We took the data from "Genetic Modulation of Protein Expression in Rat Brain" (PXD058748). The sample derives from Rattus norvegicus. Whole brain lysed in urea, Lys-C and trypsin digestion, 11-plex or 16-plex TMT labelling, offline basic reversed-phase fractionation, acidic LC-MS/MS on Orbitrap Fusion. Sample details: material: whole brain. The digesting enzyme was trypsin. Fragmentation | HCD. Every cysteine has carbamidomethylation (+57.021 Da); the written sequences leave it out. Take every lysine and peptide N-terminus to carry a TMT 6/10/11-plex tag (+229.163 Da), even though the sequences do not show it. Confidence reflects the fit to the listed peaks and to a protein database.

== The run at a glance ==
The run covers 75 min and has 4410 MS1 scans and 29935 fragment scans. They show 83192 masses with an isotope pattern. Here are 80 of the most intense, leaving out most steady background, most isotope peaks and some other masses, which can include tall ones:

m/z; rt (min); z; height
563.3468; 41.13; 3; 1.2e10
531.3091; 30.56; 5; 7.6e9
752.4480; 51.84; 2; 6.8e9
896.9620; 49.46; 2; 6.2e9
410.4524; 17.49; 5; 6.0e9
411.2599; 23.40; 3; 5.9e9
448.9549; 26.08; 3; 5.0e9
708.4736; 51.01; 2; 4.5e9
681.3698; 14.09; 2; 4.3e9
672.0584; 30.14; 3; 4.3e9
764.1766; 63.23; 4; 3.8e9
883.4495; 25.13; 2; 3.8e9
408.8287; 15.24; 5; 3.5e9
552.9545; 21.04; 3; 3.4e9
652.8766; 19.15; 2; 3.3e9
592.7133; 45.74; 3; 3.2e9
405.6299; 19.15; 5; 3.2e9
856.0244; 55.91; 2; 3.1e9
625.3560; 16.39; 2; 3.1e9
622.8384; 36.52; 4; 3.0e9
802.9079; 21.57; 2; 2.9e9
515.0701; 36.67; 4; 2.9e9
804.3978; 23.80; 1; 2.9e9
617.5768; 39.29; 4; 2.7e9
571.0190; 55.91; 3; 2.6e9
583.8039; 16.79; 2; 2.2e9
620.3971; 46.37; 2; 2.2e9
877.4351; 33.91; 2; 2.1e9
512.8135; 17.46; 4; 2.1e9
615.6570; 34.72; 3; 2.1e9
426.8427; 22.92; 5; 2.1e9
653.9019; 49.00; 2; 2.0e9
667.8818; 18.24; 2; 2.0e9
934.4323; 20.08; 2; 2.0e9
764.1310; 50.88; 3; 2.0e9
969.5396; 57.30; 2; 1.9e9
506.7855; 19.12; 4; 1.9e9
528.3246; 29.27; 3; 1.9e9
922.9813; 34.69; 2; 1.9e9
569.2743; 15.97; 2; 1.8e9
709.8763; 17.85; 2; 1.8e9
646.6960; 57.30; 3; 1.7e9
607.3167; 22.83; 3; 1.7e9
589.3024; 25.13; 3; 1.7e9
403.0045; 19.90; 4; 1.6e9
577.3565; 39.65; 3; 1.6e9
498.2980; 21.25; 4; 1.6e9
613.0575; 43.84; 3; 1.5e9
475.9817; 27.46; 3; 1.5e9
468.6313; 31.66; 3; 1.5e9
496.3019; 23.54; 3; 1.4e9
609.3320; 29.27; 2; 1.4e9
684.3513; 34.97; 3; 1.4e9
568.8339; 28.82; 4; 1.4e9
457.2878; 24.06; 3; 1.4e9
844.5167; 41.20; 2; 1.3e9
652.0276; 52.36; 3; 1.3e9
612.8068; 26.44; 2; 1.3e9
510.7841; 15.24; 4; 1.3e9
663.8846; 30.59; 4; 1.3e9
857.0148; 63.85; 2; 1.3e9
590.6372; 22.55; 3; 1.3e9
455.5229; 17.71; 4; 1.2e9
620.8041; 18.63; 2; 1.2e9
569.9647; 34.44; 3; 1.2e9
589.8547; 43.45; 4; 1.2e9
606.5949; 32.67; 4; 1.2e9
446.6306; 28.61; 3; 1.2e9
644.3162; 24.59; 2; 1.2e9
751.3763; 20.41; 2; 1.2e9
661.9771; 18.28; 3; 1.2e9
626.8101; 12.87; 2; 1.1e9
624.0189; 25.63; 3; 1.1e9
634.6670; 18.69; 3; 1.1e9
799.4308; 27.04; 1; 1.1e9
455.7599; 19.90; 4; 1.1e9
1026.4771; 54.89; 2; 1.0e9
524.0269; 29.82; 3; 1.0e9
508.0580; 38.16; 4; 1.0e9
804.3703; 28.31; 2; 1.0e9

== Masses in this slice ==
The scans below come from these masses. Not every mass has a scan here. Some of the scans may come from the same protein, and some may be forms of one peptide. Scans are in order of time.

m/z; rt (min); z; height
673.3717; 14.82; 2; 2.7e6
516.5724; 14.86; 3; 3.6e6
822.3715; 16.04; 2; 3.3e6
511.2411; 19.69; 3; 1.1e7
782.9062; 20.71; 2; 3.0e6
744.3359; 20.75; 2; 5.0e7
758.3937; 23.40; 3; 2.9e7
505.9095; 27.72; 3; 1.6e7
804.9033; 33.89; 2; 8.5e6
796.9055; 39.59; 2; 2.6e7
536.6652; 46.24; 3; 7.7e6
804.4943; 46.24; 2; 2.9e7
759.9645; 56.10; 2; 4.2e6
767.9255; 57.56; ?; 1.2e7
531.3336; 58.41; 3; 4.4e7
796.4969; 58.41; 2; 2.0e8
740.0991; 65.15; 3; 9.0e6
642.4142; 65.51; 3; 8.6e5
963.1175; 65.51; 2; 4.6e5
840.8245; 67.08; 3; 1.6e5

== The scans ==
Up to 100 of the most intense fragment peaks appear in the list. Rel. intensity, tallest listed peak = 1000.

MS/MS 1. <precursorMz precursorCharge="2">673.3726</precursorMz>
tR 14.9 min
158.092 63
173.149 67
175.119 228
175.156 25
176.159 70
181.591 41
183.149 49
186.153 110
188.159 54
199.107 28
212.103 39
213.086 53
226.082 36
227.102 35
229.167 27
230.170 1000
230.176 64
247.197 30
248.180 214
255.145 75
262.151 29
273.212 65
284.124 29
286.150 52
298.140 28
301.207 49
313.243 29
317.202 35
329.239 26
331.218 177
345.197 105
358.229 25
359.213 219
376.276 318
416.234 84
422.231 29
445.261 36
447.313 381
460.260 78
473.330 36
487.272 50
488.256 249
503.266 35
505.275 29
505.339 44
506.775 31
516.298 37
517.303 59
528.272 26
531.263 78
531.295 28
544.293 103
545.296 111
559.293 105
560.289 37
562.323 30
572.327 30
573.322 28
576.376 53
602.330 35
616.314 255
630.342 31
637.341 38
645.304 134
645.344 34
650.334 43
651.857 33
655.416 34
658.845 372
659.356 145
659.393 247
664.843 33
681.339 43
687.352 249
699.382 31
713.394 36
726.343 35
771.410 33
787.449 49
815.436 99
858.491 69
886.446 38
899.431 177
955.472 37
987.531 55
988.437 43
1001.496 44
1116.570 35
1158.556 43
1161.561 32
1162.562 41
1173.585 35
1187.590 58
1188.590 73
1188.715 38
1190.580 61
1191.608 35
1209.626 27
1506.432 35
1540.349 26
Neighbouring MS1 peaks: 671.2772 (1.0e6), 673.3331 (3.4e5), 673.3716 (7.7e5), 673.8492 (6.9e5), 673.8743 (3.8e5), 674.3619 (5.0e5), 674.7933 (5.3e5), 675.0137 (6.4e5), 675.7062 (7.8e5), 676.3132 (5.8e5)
Suggested sequence: EEAGAPDAK
How sure: very strong
Lower-ranked matches: none in contention
From: Arf-GAP with GTPase, ANK repeat and PH domain-containing protein 2 (Agap2, Q8CGU4)
Fragment matches: 230.170 = whole tag; 284.124 = internal-APD; 331.218 = a1; 359.213 = b1; 376.276 = y1; 447.313 = y2; 460.260 = a2; 488.256 = b2; 531.295 = a3; 559.293 = b3; 616.314 = b4; 659.356 = a5; 659.393 = y4; 687.352 = b5; 787.449 = y6; 858.491 = y7; 899.431 = b7; 987.531 = y8

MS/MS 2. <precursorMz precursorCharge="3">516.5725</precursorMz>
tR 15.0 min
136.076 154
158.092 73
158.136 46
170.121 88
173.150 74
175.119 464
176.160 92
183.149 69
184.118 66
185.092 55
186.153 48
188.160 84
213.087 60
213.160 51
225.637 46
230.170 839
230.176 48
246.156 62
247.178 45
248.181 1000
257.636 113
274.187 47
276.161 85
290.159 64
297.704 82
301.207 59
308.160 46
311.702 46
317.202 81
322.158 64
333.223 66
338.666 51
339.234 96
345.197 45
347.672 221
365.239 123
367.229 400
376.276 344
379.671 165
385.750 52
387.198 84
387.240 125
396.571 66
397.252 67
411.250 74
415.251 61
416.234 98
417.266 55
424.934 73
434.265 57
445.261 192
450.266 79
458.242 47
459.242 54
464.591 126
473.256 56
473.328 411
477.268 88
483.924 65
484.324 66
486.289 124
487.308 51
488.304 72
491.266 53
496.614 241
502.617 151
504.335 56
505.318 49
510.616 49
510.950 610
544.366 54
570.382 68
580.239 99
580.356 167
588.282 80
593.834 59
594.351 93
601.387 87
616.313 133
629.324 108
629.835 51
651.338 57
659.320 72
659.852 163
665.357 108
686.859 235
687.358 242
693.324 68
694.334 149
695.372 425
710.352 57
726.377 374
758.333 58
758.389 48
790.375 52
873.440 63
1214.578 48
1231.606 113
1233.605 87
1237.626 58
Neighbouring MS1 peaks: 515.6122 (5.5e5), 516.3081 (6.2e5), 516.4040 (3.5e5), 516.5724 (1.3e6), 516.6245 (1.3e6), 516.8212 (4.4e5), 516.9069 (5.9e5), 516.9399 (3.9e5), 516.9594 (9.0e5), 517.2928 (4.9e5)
Suggested sequence: HM[Oxidation]EDPLEM[Oxidation]ER
How sure: strong
Lower-ranked matches: none in contention
From: Cytoglobin (Cygb, Q921A4)
Fragment matches: 158.092 = y1-NH3; 175.119 = y1; 184.118 = b1(2+); 230.170 = whole tag; 257.636 = b2(2+); 322.158 = b3(2+); 339.234 = a1; 367.229 = b1; 379.671 = b4(2+); 387.198 = y3-CH4SO; 450.266 = b2-CH4SO; 580.239 = y4; 629.324 = y5-CH4SO; 693.324 = y5; 694.334 = b4-CH4SO; 726.377 = y6-CH4SO; 758.333 = b4; 790.375 = y6

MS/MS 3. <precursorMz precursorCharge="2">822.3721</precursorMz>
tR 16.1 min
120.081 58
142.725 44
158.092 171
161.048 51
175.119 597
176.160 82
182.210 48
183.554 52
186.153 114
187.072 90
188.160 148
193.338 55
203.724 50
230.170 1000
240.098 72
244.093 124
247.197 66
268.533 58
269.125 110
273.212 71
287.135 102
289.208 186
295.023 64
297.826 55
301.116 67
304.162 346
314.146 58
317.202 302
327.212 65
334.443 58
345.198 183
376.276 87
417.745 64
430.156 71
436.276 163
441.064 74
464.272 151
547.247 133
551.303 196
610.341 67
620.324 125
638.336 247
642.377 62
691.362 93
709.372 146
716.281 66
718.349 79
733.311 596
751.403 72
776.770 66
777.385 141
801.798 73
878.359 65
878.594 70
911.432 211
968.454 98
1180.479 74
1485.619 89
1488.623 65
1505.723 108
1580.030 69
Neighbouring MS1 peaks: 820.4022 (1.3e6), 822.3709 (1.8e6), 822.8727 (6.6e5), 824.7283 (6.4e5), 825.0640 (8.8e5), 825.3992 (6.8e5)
Suggested sequence: SFSSASDGENEER
How sure: very strong
Lower-ranked matches: none in contention
From: RNA polymerase II subunit A C-terminal domain phosphatase (Ctdp1, A0A0G2K0J7)
Fragment matches: 120.081 = imm(F); 158.092 = y1-NH3; 175.119 = y1; 187.072 = internal-GE; 230.170 = whole tag; 244.093 = internal-EN; 287.135 = y2-NH3; 289.208 = a1; 301.116 = internal-GEN; 304.162 = y2; 317.202 = b1; 430.156 = internal-GENE; 436.276 = a2; 464.272 = b2; 547.247 = y4; 551.303 = b3; 610.341 = a4; 620.324 = b4-H2O; 638.336 = b4; 691.362 = b5-H2O; 709.372 = b5; 716.281 = y6-NH3; 733.311 = y6; 911.432 = b7; 968.454 = b8; 1180.479 = y11

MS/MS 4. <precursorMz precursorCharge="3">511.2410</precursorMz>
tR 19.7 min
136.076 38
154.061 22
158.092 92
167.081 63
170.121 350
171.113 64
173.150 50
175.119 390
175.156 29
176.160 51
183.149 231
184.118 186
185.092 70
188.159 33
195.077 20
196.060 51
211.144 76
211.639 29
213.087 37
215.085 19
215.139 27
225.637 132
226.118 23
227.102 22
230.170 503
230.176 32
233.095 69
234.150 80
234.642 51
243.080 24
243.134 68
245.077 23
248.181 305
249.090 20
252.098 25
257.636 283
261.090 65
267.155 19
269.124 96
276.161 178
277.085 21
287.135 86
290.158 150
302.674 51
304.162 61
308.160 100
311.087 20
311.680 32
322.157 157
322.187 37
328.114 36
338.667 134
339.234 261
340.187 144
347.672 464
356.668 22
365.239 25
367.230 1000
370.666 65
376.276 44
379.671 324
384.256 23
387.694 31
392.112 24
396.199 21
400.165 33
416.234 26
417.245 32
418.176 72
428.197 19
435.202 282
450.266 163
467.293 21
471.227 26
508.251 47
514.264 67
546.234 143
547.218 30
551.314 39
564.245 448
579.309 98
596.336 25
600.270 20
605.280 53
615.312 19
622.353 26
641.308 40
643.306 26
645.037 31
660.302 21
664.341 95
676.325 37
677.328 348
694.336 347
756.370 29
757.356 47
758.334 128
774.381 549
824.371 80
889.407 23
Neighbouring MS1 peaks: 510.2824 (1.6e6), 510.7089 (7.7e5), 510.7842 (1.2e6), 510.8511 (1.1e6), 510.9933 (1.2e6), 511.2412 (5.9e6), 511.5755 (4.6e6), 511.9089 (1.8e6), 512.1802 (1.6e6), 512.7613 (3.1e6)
Relative to scan 2, the neutral mass is about 15.99 Da lighter. Shared peaks include scan 2's b1, b1(2+), b2(2+), b3(2+), b4, b4(2+) and y1. Moved by the same mass: that scan's y4 to 564.245, y5 to 677.328, y6 to 774.381.
Suggested sequence: HM[Oxidation]EDPLEMER
How sure: very strong
Lower-ranked matches: none in contention
From: Cytoglobin (Cygb, Q921A4)
Fragment matches: 158.092 = y1-NH3; 175.119 = y1; 183.149 = internal-PL-CO; 184.118 = b1(2+); 185.092 = internal-DP-CO; 211.144 = internal-PL; 213.087 = internal-DP; 215.139 = internal-LE-CO; 230.170 = whole tag; 233.095 = internal-EM-CO; 243.080 = internal-EM-H2O; 243.134 = internal-LE; 245.077 = internal-ED; 249.090 = internal-M[Oxidation]E-CO; 257.636 = b2(2+); 261.090 = internal-EM; 277.085 = internal-M[Oxidation]E; 287.135 = y2-NH3; 304.162 = y2; 322.157 = b3(2+); 339.234 = a1; 340.187 = internal-PLE; 367.230 = b1; 370.666 = b4-H2O(2+); 379.671 = b4(2+); 387.694 = y6(2+); 392.112 = internal-M[Oxidation]ED; 418.176 = y3-NH3; 428.197 = b5(2+); 435.202 = y3; 450.266 = b2-CH4SO; 471.227 = internal-PLEM; 514.264 = b2; 546.234 = y4-H2O; 547.218 = y4-NH3; 564.245 = y4; 579.309 = b3-CH4SO; 600.270 = internal-PLEME; 615.312 = a3; 643.306 = b3; 660.302 = y5-NH3; 677.328 = y5; 694.336 = b4-CH4SO; 756.370 = y6-H2O; 757.356 = y6-NH3; 758.334 = b4; 774.381 = y6; 889.407 = y7

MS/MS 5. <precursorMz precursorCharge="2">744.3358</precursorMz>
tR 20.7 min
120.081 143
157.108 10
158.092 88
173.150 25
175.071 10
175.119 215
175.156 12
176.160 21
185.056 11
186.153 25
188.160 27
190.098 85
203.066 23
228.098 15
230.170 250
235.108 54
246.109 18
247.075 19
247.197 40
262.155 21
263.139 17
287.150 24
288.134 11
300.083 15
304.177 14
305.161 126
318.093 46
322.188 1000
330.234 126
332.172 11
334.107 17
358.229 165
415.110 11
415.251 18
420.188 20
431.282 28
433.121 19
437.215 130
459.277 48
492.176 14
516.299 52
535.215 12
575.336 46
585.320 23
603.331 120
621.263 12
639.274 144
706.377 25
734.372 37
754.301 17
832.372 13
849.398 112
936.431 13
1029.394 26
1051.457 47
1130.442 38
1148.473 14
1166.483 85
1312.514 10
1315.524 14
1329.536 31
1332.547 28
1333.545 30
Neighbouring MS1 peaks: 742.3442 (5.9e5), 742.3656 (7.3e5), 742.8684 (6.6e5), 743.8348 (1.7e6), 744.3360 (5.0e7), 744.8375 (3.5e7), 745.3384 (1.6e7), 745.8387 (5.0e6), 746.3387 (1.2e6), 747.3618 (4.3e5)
Suggested sequence: QTGSMDSDDFR
How sure: very strong
Lower-ranked matches: none in contention
From: Actinin alpha 4 (Actn4, A0ABK0LPR4)
Fragment matches: 120.081 = imm(F); 157.108 = y1-H2O; 158.092 = y1-NH3; 175.071 = internal-DS-CO; 175.119 = y1; 185.056 = internal-DS-H2O; 203.066 = internal-DS; 228.098 = internal-TGS-H2O; 230.170 = whole tag; 246.109 = internal-TGS; 247.075 = internal-MD; 300.083 = internal-DSD-H2O; 304.177 = y2-H2O; 305.161 = y2-NH3; 318.093 = internal-DSD; 322.188 = y2; 330.234 = a1; 334.107 = internal-SMD; 358.229 = b1; 420.188 = y3-NH3; 431.282 = a2; 433.121 = internal-DSDD; 437.215 = y3; 459.277 = b2; 516.299 = b3; 535.215 = y4-NH3; 575.336 = a4; 585.320 = b4-H2O; 603.331 = b4; 621.263 = y5-H2O; 639.274 = y5; 706.377 = a5; 734.372 = b5; 754.301 = y6; 832.372 = b6-NH3; 849.398 = b6; 936.431 = b7; 1029.394 = y9; 1051.457 = b8; 1130.442 = y10; 1148.473 = b9-H2O; 1166.483 = b9

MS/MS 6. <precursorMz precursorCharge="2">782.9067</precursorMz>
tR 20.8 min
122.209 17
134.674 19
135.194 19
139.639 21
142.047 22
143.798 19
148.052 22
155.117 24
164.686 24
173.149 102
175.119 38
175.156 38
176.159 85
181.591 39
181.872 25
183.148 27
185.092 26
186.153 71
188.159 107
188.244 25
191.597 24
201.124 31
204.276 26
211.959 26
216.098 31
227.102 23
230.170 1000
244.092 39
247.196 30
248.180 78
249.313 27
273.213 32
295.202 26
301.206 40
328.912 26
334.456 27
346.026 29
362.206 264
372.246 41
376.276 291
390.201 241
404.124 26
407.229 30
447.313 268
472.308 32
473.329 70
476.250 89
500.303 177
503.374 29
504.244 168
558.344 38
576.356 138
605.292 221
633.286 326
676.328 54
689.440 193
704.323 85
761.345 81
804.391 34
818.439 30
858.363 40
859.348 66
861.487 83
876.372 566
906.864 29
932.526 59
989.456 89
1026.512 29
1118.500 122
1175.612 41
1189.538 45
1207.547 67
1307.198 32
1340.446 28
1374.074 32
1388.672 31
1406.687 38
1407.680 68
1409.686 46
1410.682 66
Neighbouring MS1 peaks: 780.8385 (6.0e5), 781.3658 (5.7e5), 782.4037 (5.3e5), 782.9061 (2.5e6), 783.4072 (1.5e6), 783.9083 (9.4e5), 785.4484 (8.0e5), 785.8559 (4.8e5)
Suggested sequence: CNEAGDIEAK
How sure: very strong
Lower-ranked matches: none in contention
From: Protein FRG1 (Frg1, A0A8I6AQH1)
Fragment matches: 216.098 = internal-NE-CO; 230.170 = whole tag; 244.092 = internal-NE; 362.206 = a1; 376.276 = y1; 390.201 = b1; 447.313 = y2; 476.250 = a2; 504.244 = b2; 558.344 = y3-H2O; 576.356 = y3; 605.292 = a3; 633.286 = b3; 676.328 = a4; 689.440 = y4; 704.323 = b4; 761.345 = b5; 858.363 = b6-H2O; 859.348 = b6-NH3; 861.487 = y6; 876.372 = b6; 932.526 = y7; 989.456 = b7; 1118.500 = b8; 1175.612 = y9; 1189.538 = b9

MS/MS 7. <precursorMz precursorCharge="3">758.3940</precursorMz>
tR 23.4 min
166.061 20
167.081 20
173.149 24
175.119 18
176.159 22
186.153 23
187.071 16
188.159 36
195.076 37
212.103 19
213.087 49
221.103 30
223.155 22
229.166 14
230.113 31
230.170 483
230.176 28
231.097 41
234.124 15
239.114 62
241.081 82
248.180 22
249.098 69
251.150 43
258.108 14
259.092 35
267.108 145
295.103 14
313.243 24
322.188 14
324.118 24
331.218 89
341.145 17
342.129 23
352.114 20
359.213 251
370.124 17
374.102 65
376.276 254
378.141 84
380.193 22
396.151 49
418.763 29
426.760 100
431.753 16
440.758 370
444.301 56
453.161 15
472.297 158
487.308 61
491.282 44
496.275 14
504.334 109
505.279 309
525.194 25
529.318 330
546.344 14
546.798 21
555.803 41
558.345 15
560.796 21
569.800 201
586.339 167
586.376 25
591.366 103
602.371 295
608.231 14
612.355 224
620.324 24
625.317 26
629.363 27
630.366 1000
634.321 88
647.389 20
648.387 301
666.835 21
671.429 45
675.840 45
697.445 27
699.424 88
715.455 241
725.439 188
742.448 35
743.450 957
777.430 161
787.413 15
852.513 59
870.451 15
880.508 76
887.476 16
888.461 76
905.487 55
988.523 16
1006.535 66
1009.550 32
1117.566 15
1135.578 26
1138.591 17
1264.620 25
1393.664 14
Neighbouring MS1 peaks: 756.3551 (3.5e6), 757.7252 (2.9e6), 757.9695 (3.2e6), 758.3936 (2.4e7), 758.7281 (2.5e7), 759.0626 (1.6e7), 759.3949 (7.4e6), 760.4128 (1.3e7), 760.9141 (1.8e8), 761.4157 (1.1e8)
Suggested sequence: ELGTLHEEETQEGSQK
How sure: very strong
Lower-ranked matches: none in contention
From: UDP-glucose:glycoprotein glucosyltransferase 1 (Uggt1, Q9JLA3)
Fragment matches: 187.071 = internal-EG; 212.103 = internal-TQ-H2O; 213.087 = internal-ET-H2O; 223.155 = internal-LH-CO; 230.113 = internal-TQ; 230.170 = whole tag; 231.097 = internal-ET; 239.114 = internal-HE-CO; 241.081 = internal-EE-H2O; 249.098 = internal-HE-H2O; 251.150 = internal-LH; 258.108 = internal-QE; 259.092 = internal-EE; 267.108 = internal-HE; 331.218 = a1; 359.213 = b1; 376.276 = y1; 378.141 = internal-HEE-H2O; 380.193 = internal-LHE; 396.151 = internal-HEE; 431.753 = b6-H2O(2+); 440.758 = b6(2+); 444.301 = a2; 472.297 = b2; 487.308 = y2-NH3; 496.275 = b7-H2O(2+); 504.334 = y2; 505.279 = b7(2+); 525.194 = internal-HEEE; 529.318 = b3; 560.796 = b8-H2O(2+); 569.800 = b8(2+); 591.366 = y3; 602.371 = a4; 612.355 = b4-H2O; 625.317 = b9-H2O(2+); 630.366 = b4; 634.321 = b9(2+); 648.387 = y4; 675.840 = b10-H2O(2+); 715.455 = a5; 725.439 = b5-H2O; 743.450 = b5; 777.430 = y5; 852.513 = a6; 880.508 = b6; 887.476 = y6-H2O; 888.461 = y6-NH3; 905.487 = y6; 988.523 = y7-H2O; 1006.535 = y7; 1009.550 = b7; 1117.566 = y8-H2O; 1135.578 = y8; 1138.591 = b8; 1264.620 = y9; 1393.664 = y10

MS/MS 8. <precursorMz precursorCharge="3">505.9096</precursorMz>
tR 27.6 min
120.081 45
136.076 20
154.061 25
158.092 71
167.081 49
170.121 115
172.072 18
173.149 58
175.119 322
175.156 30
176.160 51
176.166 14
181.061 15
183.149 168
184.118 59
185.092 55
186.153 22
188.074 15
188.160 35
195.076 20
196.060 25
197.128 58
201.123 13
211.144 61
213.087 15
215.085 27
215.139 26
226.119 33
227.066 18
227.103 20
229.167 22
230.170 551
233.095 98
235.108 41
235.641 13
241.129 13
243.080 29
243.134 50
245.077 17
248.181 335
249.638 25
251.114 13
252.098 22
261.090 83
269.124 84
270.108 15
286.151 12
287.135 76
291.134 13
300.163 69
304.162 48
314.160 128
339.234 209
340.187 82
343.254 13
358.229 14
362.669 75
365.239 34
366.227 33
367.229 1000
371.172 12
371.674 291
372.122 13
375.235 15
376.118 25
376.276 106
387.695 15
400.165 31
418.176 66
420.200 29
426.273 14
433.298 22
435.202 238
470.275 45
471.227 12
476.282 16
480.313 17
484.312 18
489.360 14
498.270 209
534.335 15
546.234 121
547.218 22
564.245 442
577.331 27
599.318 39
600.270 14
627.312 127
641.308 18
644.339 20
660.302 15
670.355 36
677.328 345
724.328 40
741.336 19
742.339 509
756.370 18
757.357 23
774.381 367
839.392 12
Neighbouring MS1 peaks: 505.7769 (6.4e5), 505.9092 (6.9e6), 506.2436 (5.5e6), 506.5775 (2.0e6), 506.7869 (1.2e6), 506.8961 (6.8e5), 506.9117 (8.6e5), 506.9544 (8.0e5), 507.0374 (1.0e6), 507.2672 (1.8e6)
Relative to scan 4, this peptide measures about 15.99 Da lighter. Recurring here: scan 4's b1(2+), y1, y2, y3, y4, y5, y6 and y6(2+). Moved by the same mass, divided by the ion's charge: scan 4's b2 to 498.270, b2(2+) to 249.638, b3 to 627.312, b3(2+) to 314.160, b4 to 742.339.
Suggested sequence: HMEDPLEMER
How sure: very strong
Lower-ranked matches: none in contention
From: Cytoglobin (Cygb, Q921A4)
Fragment matches: 158.092 = y1-NH3; 175.119 = y1; 183.149 = internal-PL-CO; 184.118 = b1(2+); 185.092 = internal-DP-CO; 211.144 = internal-PL; 213.087 = internal-DP; 215.139 = internal-LE-CO; 227.066 = internal-ED-H2O; 230.170 = whole tag; 233.095 = internal-ME-CO; 243.080 = internal-ME-H2O; 243.134 = internal-LE; 245.077 = internal-ED; 249.638 = b2(2+); 261.090 = internal-ME; 286.151 = y2-H2O; 287.135 = y2-NH3; 304.162 = y2; 314.160 = b3(2+); 339.234 = a1; 340.187 = internal-PLE; 362.669 = b4-H2O(2+); 367.229 = b1; 371.674 = b4(2+); 376.118 = internal-MED; 387.695 = y6(2+); 418.176 = y3-NH3; 420.200 = b5(2+); 435.202 = y3; 470.275 = a2; 471.227 = internal-PLEM; 498.270 = b2; 546.234 = y4-H2O; 547.218 = y4-NH3; 564.245 = y4; 599.318 = a3; 600.270 = internal-PLEME; 627.312 = b3; 660.302 = y5-NH3; 677.328 = y5; 724.328 = b4-H2O; 742.339 = b4; 756.370 = y6-H2O; 757.357 = y6-NH3; 774.381 = y6; 839.392 = b5

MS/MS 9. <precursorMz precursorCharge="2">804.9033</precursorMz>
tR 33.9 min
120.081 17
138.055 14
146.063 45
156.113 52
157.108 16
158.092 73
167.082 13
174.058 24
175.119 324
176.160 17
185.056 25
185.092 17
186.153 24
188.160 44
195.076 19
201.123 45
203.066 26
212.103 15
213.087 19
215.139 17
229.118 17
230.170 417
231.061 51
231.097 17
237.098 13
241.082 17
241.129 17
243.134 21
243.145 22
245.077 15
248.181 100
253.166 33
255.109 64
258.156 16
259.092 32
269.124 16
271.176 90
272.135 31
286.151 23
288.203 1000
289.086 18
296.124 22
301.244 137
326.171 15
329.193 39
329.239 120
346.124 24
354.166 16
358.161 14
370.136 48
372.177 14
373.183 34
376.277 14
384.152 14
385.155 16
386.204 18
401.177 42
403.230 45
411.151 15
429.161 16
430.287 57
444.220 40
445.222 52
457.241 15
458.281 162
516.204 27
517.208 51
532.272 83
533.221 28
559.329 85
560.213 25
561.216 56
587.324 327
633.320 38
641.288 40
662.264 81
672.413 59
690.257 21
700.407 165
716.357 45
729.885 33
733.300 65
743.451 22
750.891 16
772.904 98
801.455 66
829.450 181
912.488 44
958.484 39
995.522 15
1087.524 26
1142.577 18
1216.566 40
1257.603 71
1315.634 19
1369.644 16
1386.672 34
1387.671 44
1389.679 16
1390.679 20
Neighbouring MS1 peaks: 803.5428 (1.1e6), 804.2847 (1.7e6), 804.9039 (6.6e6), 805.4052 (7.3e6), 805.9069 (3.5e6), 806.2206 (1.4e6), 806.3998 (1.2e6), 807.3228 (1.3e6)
Suggested sequence: VEELEM[Oxidation]TEDIR
How sure: very strong
Lower-ranked matches: none in contention
From: Golgi apparatus protein 1 (Glg1, Q62638)
Fragment matches: 157.108 = y1-H2O; 158.092 = y1-NH3; 175.119 = y1; 201.123 = internal-DI-CO; 213.087 = internal-TE-H2O; 215.139 = internal-EL-CO; 229.118 = internal-DI; 230.170 = whole tag; 231.097 = internal-TE; 241.082 = internal-EE-H2O; 243.134 = internal-EL; 245.077 = internal-ED; 259.092 = internal-EE; 271.176 = y2-NH3; 288.203 = y2; 301.244 = a1; 329.239 = b1; 346.124 = internal-TED; 354.166 = internal-EEL-H2O; 358.161 = internal-EDI; 372.177 = internal-EEL; 386.204 = y3-NH3; 403.230 = y3; 430.287 = a2; 458.281 = b2; 532.272 = y4; 559.329 = a3; 587.324 = b3; 633.320 = y5; 672.413 = a4; 700.407 = b4; 716.357 = y6-CH4SO; 772.904 = p-CH4SO(2+); 801.455 = a5; 829.450 = b5; 912.488 = b6-CH4SO; 958.484 = b6-H2O; 1087.524 = y9-CH4SO; 1142.577 = b8-CH4SO; 1216.566 = y10-CH4SO; 1257.603 = b9-CH4SO

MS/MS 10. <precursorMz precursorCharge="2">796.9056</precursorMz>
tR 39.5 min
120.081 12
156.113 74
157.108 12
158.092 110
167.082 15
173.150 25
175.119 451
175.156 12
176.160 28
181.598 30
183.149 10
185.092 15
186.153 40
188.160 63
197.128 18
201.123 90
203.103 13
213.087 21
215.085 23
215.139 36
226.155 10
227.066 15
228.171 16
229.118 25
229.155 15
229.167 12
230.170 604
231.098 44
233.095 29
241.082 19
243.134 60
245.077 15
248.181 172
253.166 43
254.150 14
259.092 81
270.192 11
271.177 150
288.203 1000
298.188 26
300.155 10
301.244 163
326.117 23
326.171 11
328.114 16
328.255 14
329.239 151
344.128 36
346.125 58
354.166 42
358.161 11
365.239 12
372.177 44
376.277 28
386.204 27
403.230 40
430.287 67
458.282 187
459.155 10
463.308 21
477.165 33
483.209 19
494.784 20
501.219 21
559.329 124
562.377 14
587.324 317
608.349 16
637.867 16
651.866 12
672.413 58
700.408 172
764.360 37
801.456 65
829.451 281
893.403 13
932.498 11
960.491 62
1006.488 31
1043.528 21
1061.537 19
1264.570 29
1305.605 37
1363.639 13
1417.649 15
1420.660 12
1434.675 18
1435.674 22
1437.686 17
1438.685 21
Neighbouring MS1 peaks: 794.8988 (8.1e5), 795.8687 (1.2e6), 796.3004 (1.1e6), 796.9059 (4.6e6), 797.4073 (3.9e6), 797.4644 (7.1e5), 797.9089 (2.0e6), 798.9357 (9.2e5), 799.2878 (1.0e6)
Relative to scan 9, the neutral mass is about 16.00 Da lighter. The peaks in common include that scan's b1, b2, b3, b4, b5, y1, y2 and y3.
Suggested sequence: VEELEMTEDIR
How sure: very strong
Lower-ranked matches: none in contention
From: Golgi apparatus protein 1 (Glg1, Q62638)
Fragment matches: 157.108 = y1-H2O; 158.092 = y1-NH3; 175.119 = y1; 201.123 = internal-DI-CO; 203.103 = internal-TE-CO; 213.087 = internal-TE-H2O; 215.085 = internal-MT-H2O; 215.139 = internal-EL-CO; 227.066 = internal-ED-H2O; 229.118 = internal-DI; 230.170 = whole tag; 231.098 = internal-TE; 233.095 = internal-MT; 241.082 = internal-EE-H2O; 243.134 = internal-EL; 245.077 = internal-ED; 259.092 = internal-EE; 270.192 = y2-H2O; 271.177 = y2-NH3; 288.203 = y2; 301.244 = a1; 328.114 = internal-TED-H2O; 329.239 = b1; 346.125 = internal-TED; 354.166 = internal-EEL-H2O; 358.161 = internal-EDI; 372.177 = internal-EEL; 386.204 = y3-NH3; 403.230 = y3; 430.287 = a2; 458.282 = b2; 477.165 = internal-MTED; 501.219 = internal-EELE; 559.329 = a3; 587.324 = b3; 672.413 = a4; 700.408 = b4; 764.360 = y6; 801.456 = a5; 829.451 = b5; 893.403 = y7; 932.498 = a6; 960.491 = b6; 1006.488 = y8; 1043.528 = b7-H2O; 1061.537 = b7; 1264.570 = y10; 1305.605 = b9

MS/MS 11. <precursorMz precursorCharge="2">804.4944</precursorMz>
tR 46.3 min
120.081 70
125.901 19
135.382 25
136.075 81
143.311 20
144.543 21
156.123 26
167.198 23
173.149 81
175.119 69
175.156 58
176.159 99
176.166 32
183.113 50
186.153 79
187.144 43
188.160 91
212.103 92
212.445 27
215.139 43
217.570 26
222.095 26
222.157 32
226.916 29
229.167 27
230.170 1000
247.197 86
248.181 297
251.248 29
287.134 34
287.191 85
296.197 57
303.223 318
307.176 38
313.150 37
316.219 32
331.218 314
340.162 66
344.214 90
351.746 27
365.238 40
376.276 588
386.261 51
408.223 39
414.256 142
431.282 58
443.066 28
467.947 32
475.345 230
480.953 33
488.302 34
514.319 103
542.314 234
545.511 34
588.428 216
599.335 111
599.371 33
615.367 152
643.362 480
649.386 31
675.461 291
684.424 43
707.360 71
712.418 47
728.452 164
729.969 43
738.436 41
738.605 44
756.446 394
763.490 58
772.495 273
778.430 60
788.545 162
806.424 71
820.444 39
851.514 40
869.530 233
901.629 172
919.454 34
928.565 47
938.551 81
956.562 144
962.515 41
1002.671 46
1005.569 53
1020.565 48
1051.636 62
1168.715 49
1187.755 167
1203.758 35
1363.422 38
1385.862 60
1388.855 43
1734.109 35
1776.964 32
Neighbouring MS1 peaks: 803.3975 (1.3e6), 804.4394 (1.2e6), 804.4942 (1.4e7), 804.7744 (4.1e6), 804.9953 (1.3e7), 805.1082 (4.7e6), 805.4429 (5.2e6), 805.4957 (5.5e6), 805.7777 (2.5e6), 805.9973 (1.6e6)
Suggested sequence: TM[Oxidation]QTLLSLVK
How sure: very strong
Lower-ranked matches: none in contention
From: Hypoxanthine-guanine phosphoribosyltransferase (Hprt1, P27605)
Fragment matches: 230.170 = whole tag; 303.223 = a1; 331.218 = b1; 376.276 = y1; 386.261 = y5-NH3(2+); 414.256 = b2-CH4SO; 475.345 = y2; 542.314 = b3-CH4SO; 588.428 = y3; 643.362 = b4-CH4SO; 675.461 = y4; 707.360 = b4; 756.446 = b5-CH4SO; 772.495 = p-CH4SO(2+); 788.545 = y5; 820.444 = b5; 869.530 = b6-CH4SO; 901.629 = y6; 956.562 = b7-CH4SO; 1002.671 = y7; 1020.565 = b7; 1168.715 = b9-CH4SO

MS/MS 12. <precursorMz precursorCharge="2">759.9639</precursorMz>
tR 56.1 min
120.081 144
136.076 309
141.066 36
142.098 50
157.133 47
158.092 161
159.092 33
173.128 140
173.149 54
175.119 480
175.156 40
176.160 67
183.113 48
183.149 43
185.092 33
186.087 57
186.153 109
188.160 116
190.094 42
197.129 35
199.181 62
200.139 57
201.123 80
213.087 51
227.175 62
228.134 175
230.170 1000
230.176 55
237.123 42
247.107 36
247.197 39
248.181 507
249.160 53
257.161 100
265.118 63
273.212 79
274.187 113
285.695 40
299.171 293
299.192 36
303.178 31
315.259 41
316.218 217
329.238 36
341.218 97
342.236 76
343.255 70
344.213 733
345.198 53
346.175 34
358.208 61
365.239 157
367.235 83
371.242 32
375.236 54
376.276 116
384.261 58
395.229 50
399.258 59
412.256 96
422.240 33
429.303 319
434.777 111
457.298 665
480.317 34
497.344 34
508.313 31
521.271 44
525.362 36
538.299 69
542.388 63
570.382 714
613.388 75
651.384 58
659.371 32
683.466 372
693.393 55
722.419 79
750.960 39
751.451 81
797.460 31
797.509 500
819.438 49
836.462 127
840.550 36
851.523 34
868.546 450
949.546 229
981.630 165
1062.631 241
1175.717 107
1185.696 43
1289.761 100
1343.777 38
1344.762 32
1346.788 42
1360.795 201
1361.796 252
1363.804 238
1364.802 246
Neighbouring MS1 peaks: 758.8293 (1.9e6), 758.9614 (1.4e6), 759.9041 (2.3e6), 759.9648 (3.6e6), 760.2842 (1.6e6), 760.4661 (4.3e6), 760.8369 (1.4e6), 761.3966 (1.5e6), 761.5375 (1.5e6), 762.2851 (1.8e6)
Suggested sequence: NLLLNALYTVR
How sure: very strong
Lower-ranked matches: none in contention
From: Sortilin-related receptor (Sorl1, P0DSP1)
Fragment matches: 136.076 = imm(Y); 158.092 = y1-NH3; 173.128 = internal-TV-CO; 175.119 = y1; 183.113 = internal-TV-H2O; 186.087 = internal-NA; 199.181 = internal-LL-CO; 200.139 = internal-LN-CO; 201.123 = internal-TV; 227.175 = internal-LL; 228.134 = internal-LN; 230.170 = whole tag; 237.123 = internal-YT-CO; 247.107 = internal-YT-H2O; 257.161 = y2-NH3; 265.118 = internal-YT; 274.187 = y2; 299.171 = internal-LNA; 316.218 = a1; 341.218 = internal-LLN; 344.213 = b1; 358.208 = y3-NH3; 375.236 = y3; 412.256 = internal-LLNA; 429.303 = a2; 457.298 = b2; 521.271 = y4-NH3; 538.299 = y4; 542.388 = a3; 570.382 = b3; 651.384 = y5; 683.466 = b4; 722.419 = y6; 750.960 = p-H2O(2+); 751.451 = p-NH3(2+); 797.509 = b5; 819.438 = y7-NH3; 836.462 = y7; 840.550 = a6; 851.523 = b6-NH3; 868.546 = b6; 949.546 = y8; 981.630 = b7; 1062.631 = y9; 1175.717 = y10

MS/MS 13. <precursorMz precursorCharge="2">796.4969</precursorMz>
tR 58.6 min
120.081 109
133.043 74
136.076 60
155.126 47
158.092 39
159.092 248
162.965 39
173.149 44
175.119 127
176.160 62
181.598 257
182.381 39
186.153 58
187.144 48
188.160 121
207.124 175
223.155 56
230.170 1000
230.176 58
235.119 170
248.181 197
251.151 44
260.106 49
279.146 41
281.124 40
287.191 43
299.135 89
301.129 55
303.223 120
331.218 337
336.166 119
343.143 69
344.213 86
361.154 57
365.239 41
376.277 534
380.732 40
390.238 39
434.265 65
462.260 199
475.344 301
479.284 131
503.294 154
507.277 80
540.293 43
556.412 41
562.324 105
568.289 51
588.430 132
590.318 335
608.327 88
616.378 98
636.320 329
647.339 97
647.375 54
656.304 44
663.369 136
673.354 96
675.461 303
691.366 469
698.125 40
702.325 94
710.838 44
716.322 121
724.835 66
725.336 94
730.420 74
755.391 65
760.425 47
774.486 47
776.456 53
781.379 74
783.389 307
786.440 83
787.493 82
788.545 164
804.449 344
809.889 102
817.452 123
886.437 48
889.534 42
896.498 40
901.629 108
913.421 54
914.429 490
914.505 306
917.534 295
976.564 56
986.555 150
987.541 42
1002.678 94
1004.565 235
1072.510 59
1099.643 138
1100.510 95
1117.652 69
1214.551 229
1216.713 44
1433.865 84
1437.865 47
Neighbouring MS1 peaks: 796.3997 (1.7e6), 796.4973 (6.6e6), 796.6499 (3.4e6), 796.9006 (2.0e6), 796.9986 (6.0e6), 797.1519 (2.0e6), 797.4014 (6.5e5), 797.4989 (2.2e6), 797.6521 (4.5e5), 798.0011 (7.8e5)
Compared with scan 11, the neutral mass is about 16.00 Da lighter. Recurring here: that scan's b1, y1, y2, y3, y4, y5, y6 and y7. Moved by the same mass: that scan's b4 to 691.366, b5 to 804.449, b7 to 1004.565.
Suggested sequence: TMQTLLSLVK
How sure: very strong
Lower-ranked matches: none in contention
From: Hypoxanthine-guanine phosphoribosyltransferase (Hprt1, P27605)
Fragment matches: 230.170 = whole tag; 303.223 = a1; 331.218 = b1; 343.143 = internal-MQT-H2O; 361.154 = internal-MQT; 376.277 = y1; 434.265 = a2; 462.260 = b2; 475.344 = y2; 562.324 = a3; 588.430 = y3; 590.318 = b3; 663.369 = a4; 673.354 = b4-H2O; 675.461 = y4; 691.366 = b4; 776.456 = a5; 786.440 = b5-H2O; 787.493 = p-H2O(2+); 788.545 = y5; 804.449 = b5; 889.534 = a6; 901.629 = y6; 917.534 = b6; 986.555 = b7-H2O; 987.541 = b7-NH3; 1002.678 = y7; 1004.565 = b7; 1099.643 = b8-H2O; 1117.652 = b8; 1216.713 = b9

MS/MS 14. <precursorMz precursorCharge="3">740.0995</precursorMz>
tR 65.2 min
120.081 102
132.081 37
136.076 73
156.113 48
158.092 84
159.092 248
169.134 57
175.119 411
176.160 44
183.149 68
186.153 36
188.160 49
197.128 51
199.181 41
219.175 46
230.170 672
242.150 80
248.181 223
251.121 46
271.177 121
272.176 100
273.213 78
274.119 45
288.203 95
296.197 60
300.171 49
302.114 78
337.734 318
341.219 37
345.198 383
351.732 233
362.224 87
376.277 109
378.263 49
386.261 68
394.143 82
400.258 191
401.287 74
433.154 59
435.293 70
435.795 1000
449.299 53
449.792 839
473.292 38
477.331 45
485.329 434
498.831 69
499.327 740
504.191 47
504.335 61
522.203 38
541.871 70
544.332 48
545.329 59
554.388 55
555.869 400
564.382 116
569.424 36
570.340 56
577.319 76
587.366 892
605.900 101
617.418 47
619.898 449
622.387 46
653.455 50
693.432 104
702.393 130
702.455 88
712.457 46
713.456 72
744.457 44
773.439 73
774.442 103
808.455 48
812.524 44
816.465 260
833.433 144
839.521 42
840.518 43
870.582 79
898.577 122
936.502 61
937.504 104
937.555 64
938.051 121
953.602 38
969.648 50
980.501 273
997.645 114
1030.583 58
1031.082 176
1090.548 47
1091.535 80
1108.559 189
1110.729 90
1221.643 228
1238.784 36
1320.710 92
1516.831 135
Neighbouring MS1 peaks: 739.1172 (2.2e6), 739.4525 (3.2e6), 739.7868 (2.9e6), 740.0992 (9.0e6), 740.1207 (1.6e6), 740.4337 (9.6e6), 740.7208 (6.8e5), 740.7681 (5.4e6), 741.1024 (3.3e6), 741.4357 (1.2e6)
Suggested sequence: DKPVVLQFMDWILR
How sure: very strong
Lower-ranked matches: none in contention
From: Urea transporter 1 (Slc14a1, P97689)
Fragment matches: 120.081 = imm(F); 158.092 = y1-NH3; 159.092 = imm(W); 169.134 = internal-PV-CO; 175.119 = y1; 197.128 = internal-PV; 230.170 = whole tag; 242.150 = internal-LQ; 271.177 = y2-NH3; 272.176 = internal-WI-CO; 274.119 = internal-DW-CO; 288.203 = y2; 296.197 = internal-PVV; 300.171 = internal-WI; 302.114 = internal-DW; 341.219 = internal-VLQ; 345.198 = b1; 351.732 = b2(2+); 394.143 = internal-FMD; 400.258 = b3(2+); 401.287 = y3; 433.154 = internal-MDW; 449.792 = b4(2+); 499.327 = b5(2+); 522.203 = internal-QFMD; 554.388 = internal-KPV; 555.869 = b6(2+); 570.340 = y4-NH3; 587.366 = y4; 619.898 = b7(2+); 653.455 = internal-KPVV; 693.432 = b8(2+); 702.393 = y5; 702.455 = b2; 816.465 = b10(2+); 833.433 = y6; 870.582 = a4; 898.577 = b4; 937.555 = y13(2+); 938.051 = y13(2+)+i; 969.648 = a5; 980.501 = y7; 997.645 = b5; 1090.548 = y8-H2O; 1091.535 = y8-NH3; 1108.559 = y8; 1110.729 = b6; 1221.643 = y9; 1238.784 = b7; 1320.710 = y10; 1516.831 = y12

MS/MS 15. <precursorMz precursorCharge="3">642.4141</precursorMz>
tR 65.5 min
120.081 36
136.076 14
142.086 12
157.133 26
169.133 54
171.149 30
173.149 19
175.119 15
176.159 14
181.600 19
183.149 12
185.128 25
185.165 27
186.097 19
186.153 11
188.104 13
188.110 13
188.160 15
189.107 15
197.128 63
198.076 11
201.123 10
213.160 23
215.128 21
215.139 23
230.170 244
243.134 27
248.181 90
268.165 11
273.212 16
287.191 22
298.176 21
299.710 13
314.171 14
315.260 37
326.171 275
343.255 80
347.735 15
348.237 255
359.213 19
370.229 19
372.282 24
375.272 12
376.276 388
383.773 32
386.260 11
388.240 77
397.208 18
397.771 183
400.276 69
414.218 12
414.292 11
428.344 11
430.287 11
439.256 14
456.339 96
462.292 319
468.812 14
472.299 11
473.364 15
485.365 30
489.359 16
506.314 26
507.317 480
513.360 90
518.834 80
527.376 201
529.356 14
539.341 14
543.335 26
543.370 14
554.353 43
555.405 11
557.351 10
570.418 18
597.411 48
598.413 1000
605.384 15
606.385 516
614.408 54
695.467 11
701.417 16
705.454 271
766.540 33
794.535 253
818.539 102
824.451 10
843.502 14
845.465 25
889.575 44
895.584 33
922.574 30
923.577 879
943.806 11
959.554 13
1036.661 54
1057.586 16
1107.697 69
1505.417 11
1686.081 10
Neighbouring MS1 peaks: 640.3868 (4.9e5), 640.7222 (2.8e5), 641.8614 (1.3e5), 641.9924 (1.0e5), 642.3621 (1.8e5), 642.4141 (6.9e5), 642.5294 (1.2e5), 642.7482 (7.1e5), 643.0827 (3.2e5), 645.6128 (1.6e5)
Suggested sequence: ILAAPVELALVVMK
How sure: very strong
Lower-ranked matches: none in contention
From: UDP-glucose:glycoprotein glucosyltransferase 1 (Uggt1, Q9JLA3)
Fragment matches: 157.133 = internal-LA-CO; 169.133 = internal-PV-CO; 185.128 = internal-LA; 185.165 = internal-LV-CO; 197.128 = internal-PV; 213.160 = internal-LV; 215.139 = internal-EL-CO; 230.170 = whole tag; 243.134 = internal-EL; 268.165 = internal-APV; 314.171 = internal-ELA; 315.260 = a1; 326.171 = internal-PVE; 343.255 = b1; 376.276 = y1; 397.208 = internal-APVE; 428.344 = a2; 439.256 = internal-PVEL; 456.339 = b2; 507.317 = y2; 527.376 = b3; 557.351 = y8-H2O(2+); 570.418 = a4; 598.413 = b4; 606.385 = y3; 695.467 = b5; 705.454 = y4; 766.540 = a6; 794.535 = b6; 818.539 = y5; 889.575 = y6; 895.584 = a7; 923.577 = b7; 1036.661 = b8; 1107.697 = b9

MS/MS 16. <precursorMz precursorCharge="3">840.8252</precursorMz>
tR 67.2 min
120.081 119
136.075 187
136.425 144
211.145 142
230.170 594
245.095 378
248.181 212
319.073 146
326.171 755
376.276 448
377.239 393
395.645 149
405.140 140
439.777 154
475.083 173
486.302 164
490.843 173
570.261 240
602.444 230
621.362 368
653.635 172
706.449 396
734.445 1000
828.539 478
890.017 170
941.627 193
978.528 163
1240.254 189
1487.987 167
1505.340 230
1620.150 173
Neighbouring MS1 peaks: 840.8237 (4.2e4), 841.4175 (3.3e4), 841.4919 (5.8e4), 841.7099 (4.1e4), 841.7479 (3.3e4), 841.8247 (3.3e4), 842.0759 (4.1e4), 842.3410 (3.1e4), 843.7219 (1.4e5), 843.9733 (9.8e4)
Suggested sequence: FPFIPM[Oxidation]PLDYILPELLK
How sure: very strong
Lower-ranked matches: none in contention
From: Branched-chain alpha-ketoacid dehydrogenase kinase (Bckdk, Q00972)
Fragment matches: 120.081 = imm(F); 136.075 = imm(Y); 211.145 = internal-IP; 230.170 = whole tag; 245.095 = internal-PM[Oxidation]; 326.171 = internal-PLD; 376.276 = y1; 377.239 = b1; 570.261 = internal-PM[Oxidation]PLD; 602.444 = y3; 621.362 = b3; 706.449 = a4; 734.445 = b4; 828.539 = y5; 941.627 = y6; 978.528 = b6

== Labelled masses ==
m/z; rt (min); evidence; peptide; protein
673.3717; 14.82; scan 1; EEAGAPDAK; Agap2
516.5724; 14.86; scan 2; HM[Oxidation]EDPLEM[Oxidation]ER; Cygb
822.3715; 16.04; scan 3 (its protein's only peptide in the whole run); SFSSASDGENEER; Ctdp1 (rests on one peptide)
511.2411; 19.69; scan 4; HM[Oxidation]EDPLEMER; Cygb
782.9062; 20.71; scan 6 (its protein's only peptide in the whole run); CNEAGDIEAK; Frg1 (rests on one peptide)
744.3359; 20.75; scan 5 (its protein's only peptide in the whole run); QTGSMDSDDFR; Actn4 (rests on one peptide)
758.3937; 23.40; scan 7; ELGTLHEEETQEGSQK; Uggt1
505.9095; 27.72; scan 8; HMEDPLEMER; Cygb
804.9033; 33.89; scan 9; VEELEM[Oxidation]TEDIR; Glg1
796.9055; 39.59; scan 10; VEELEMTEDIR; Glg1
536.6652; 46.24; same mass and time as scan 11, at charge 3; TM[Oxidation]QTLLSLVK; Hprt1
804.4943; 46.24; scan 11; TM[Oxidation]QTLLSLVK; Hprt1
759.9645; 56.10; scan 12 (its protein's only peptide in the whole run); NLLLNALYTVR; Sorl1 (rests on one peptide)
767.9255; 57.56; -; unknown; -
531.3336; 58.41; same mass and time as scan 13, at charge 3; TMQTLLSLVK; Hprt1
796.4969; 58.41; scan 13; TMQTLLSLVK; Hprt1
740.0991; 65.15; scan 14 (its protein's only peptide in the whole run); DKPVVLQFMDWILR; Slc14a1 (rests on one peptide)
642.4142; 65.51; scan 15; ILAAPVELALVVMK; Uggt1
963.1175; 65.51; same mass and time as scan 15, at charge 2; ILAAPVELALVVMK; Uggt1
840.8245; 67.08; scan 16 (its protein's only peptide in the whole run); FPFIPM[Oxidation]PLDYILPELLK; Bckdk (rests on one peptide)

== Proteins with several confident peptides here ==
- Scans 7 and 15: 2 peptides of UDP-glucose:glycoprotein glucosyltransferase 1 (Uggt1, Q9JLA3). These scans cover residues 334-347 and 1532-1547 of its 1551 residues.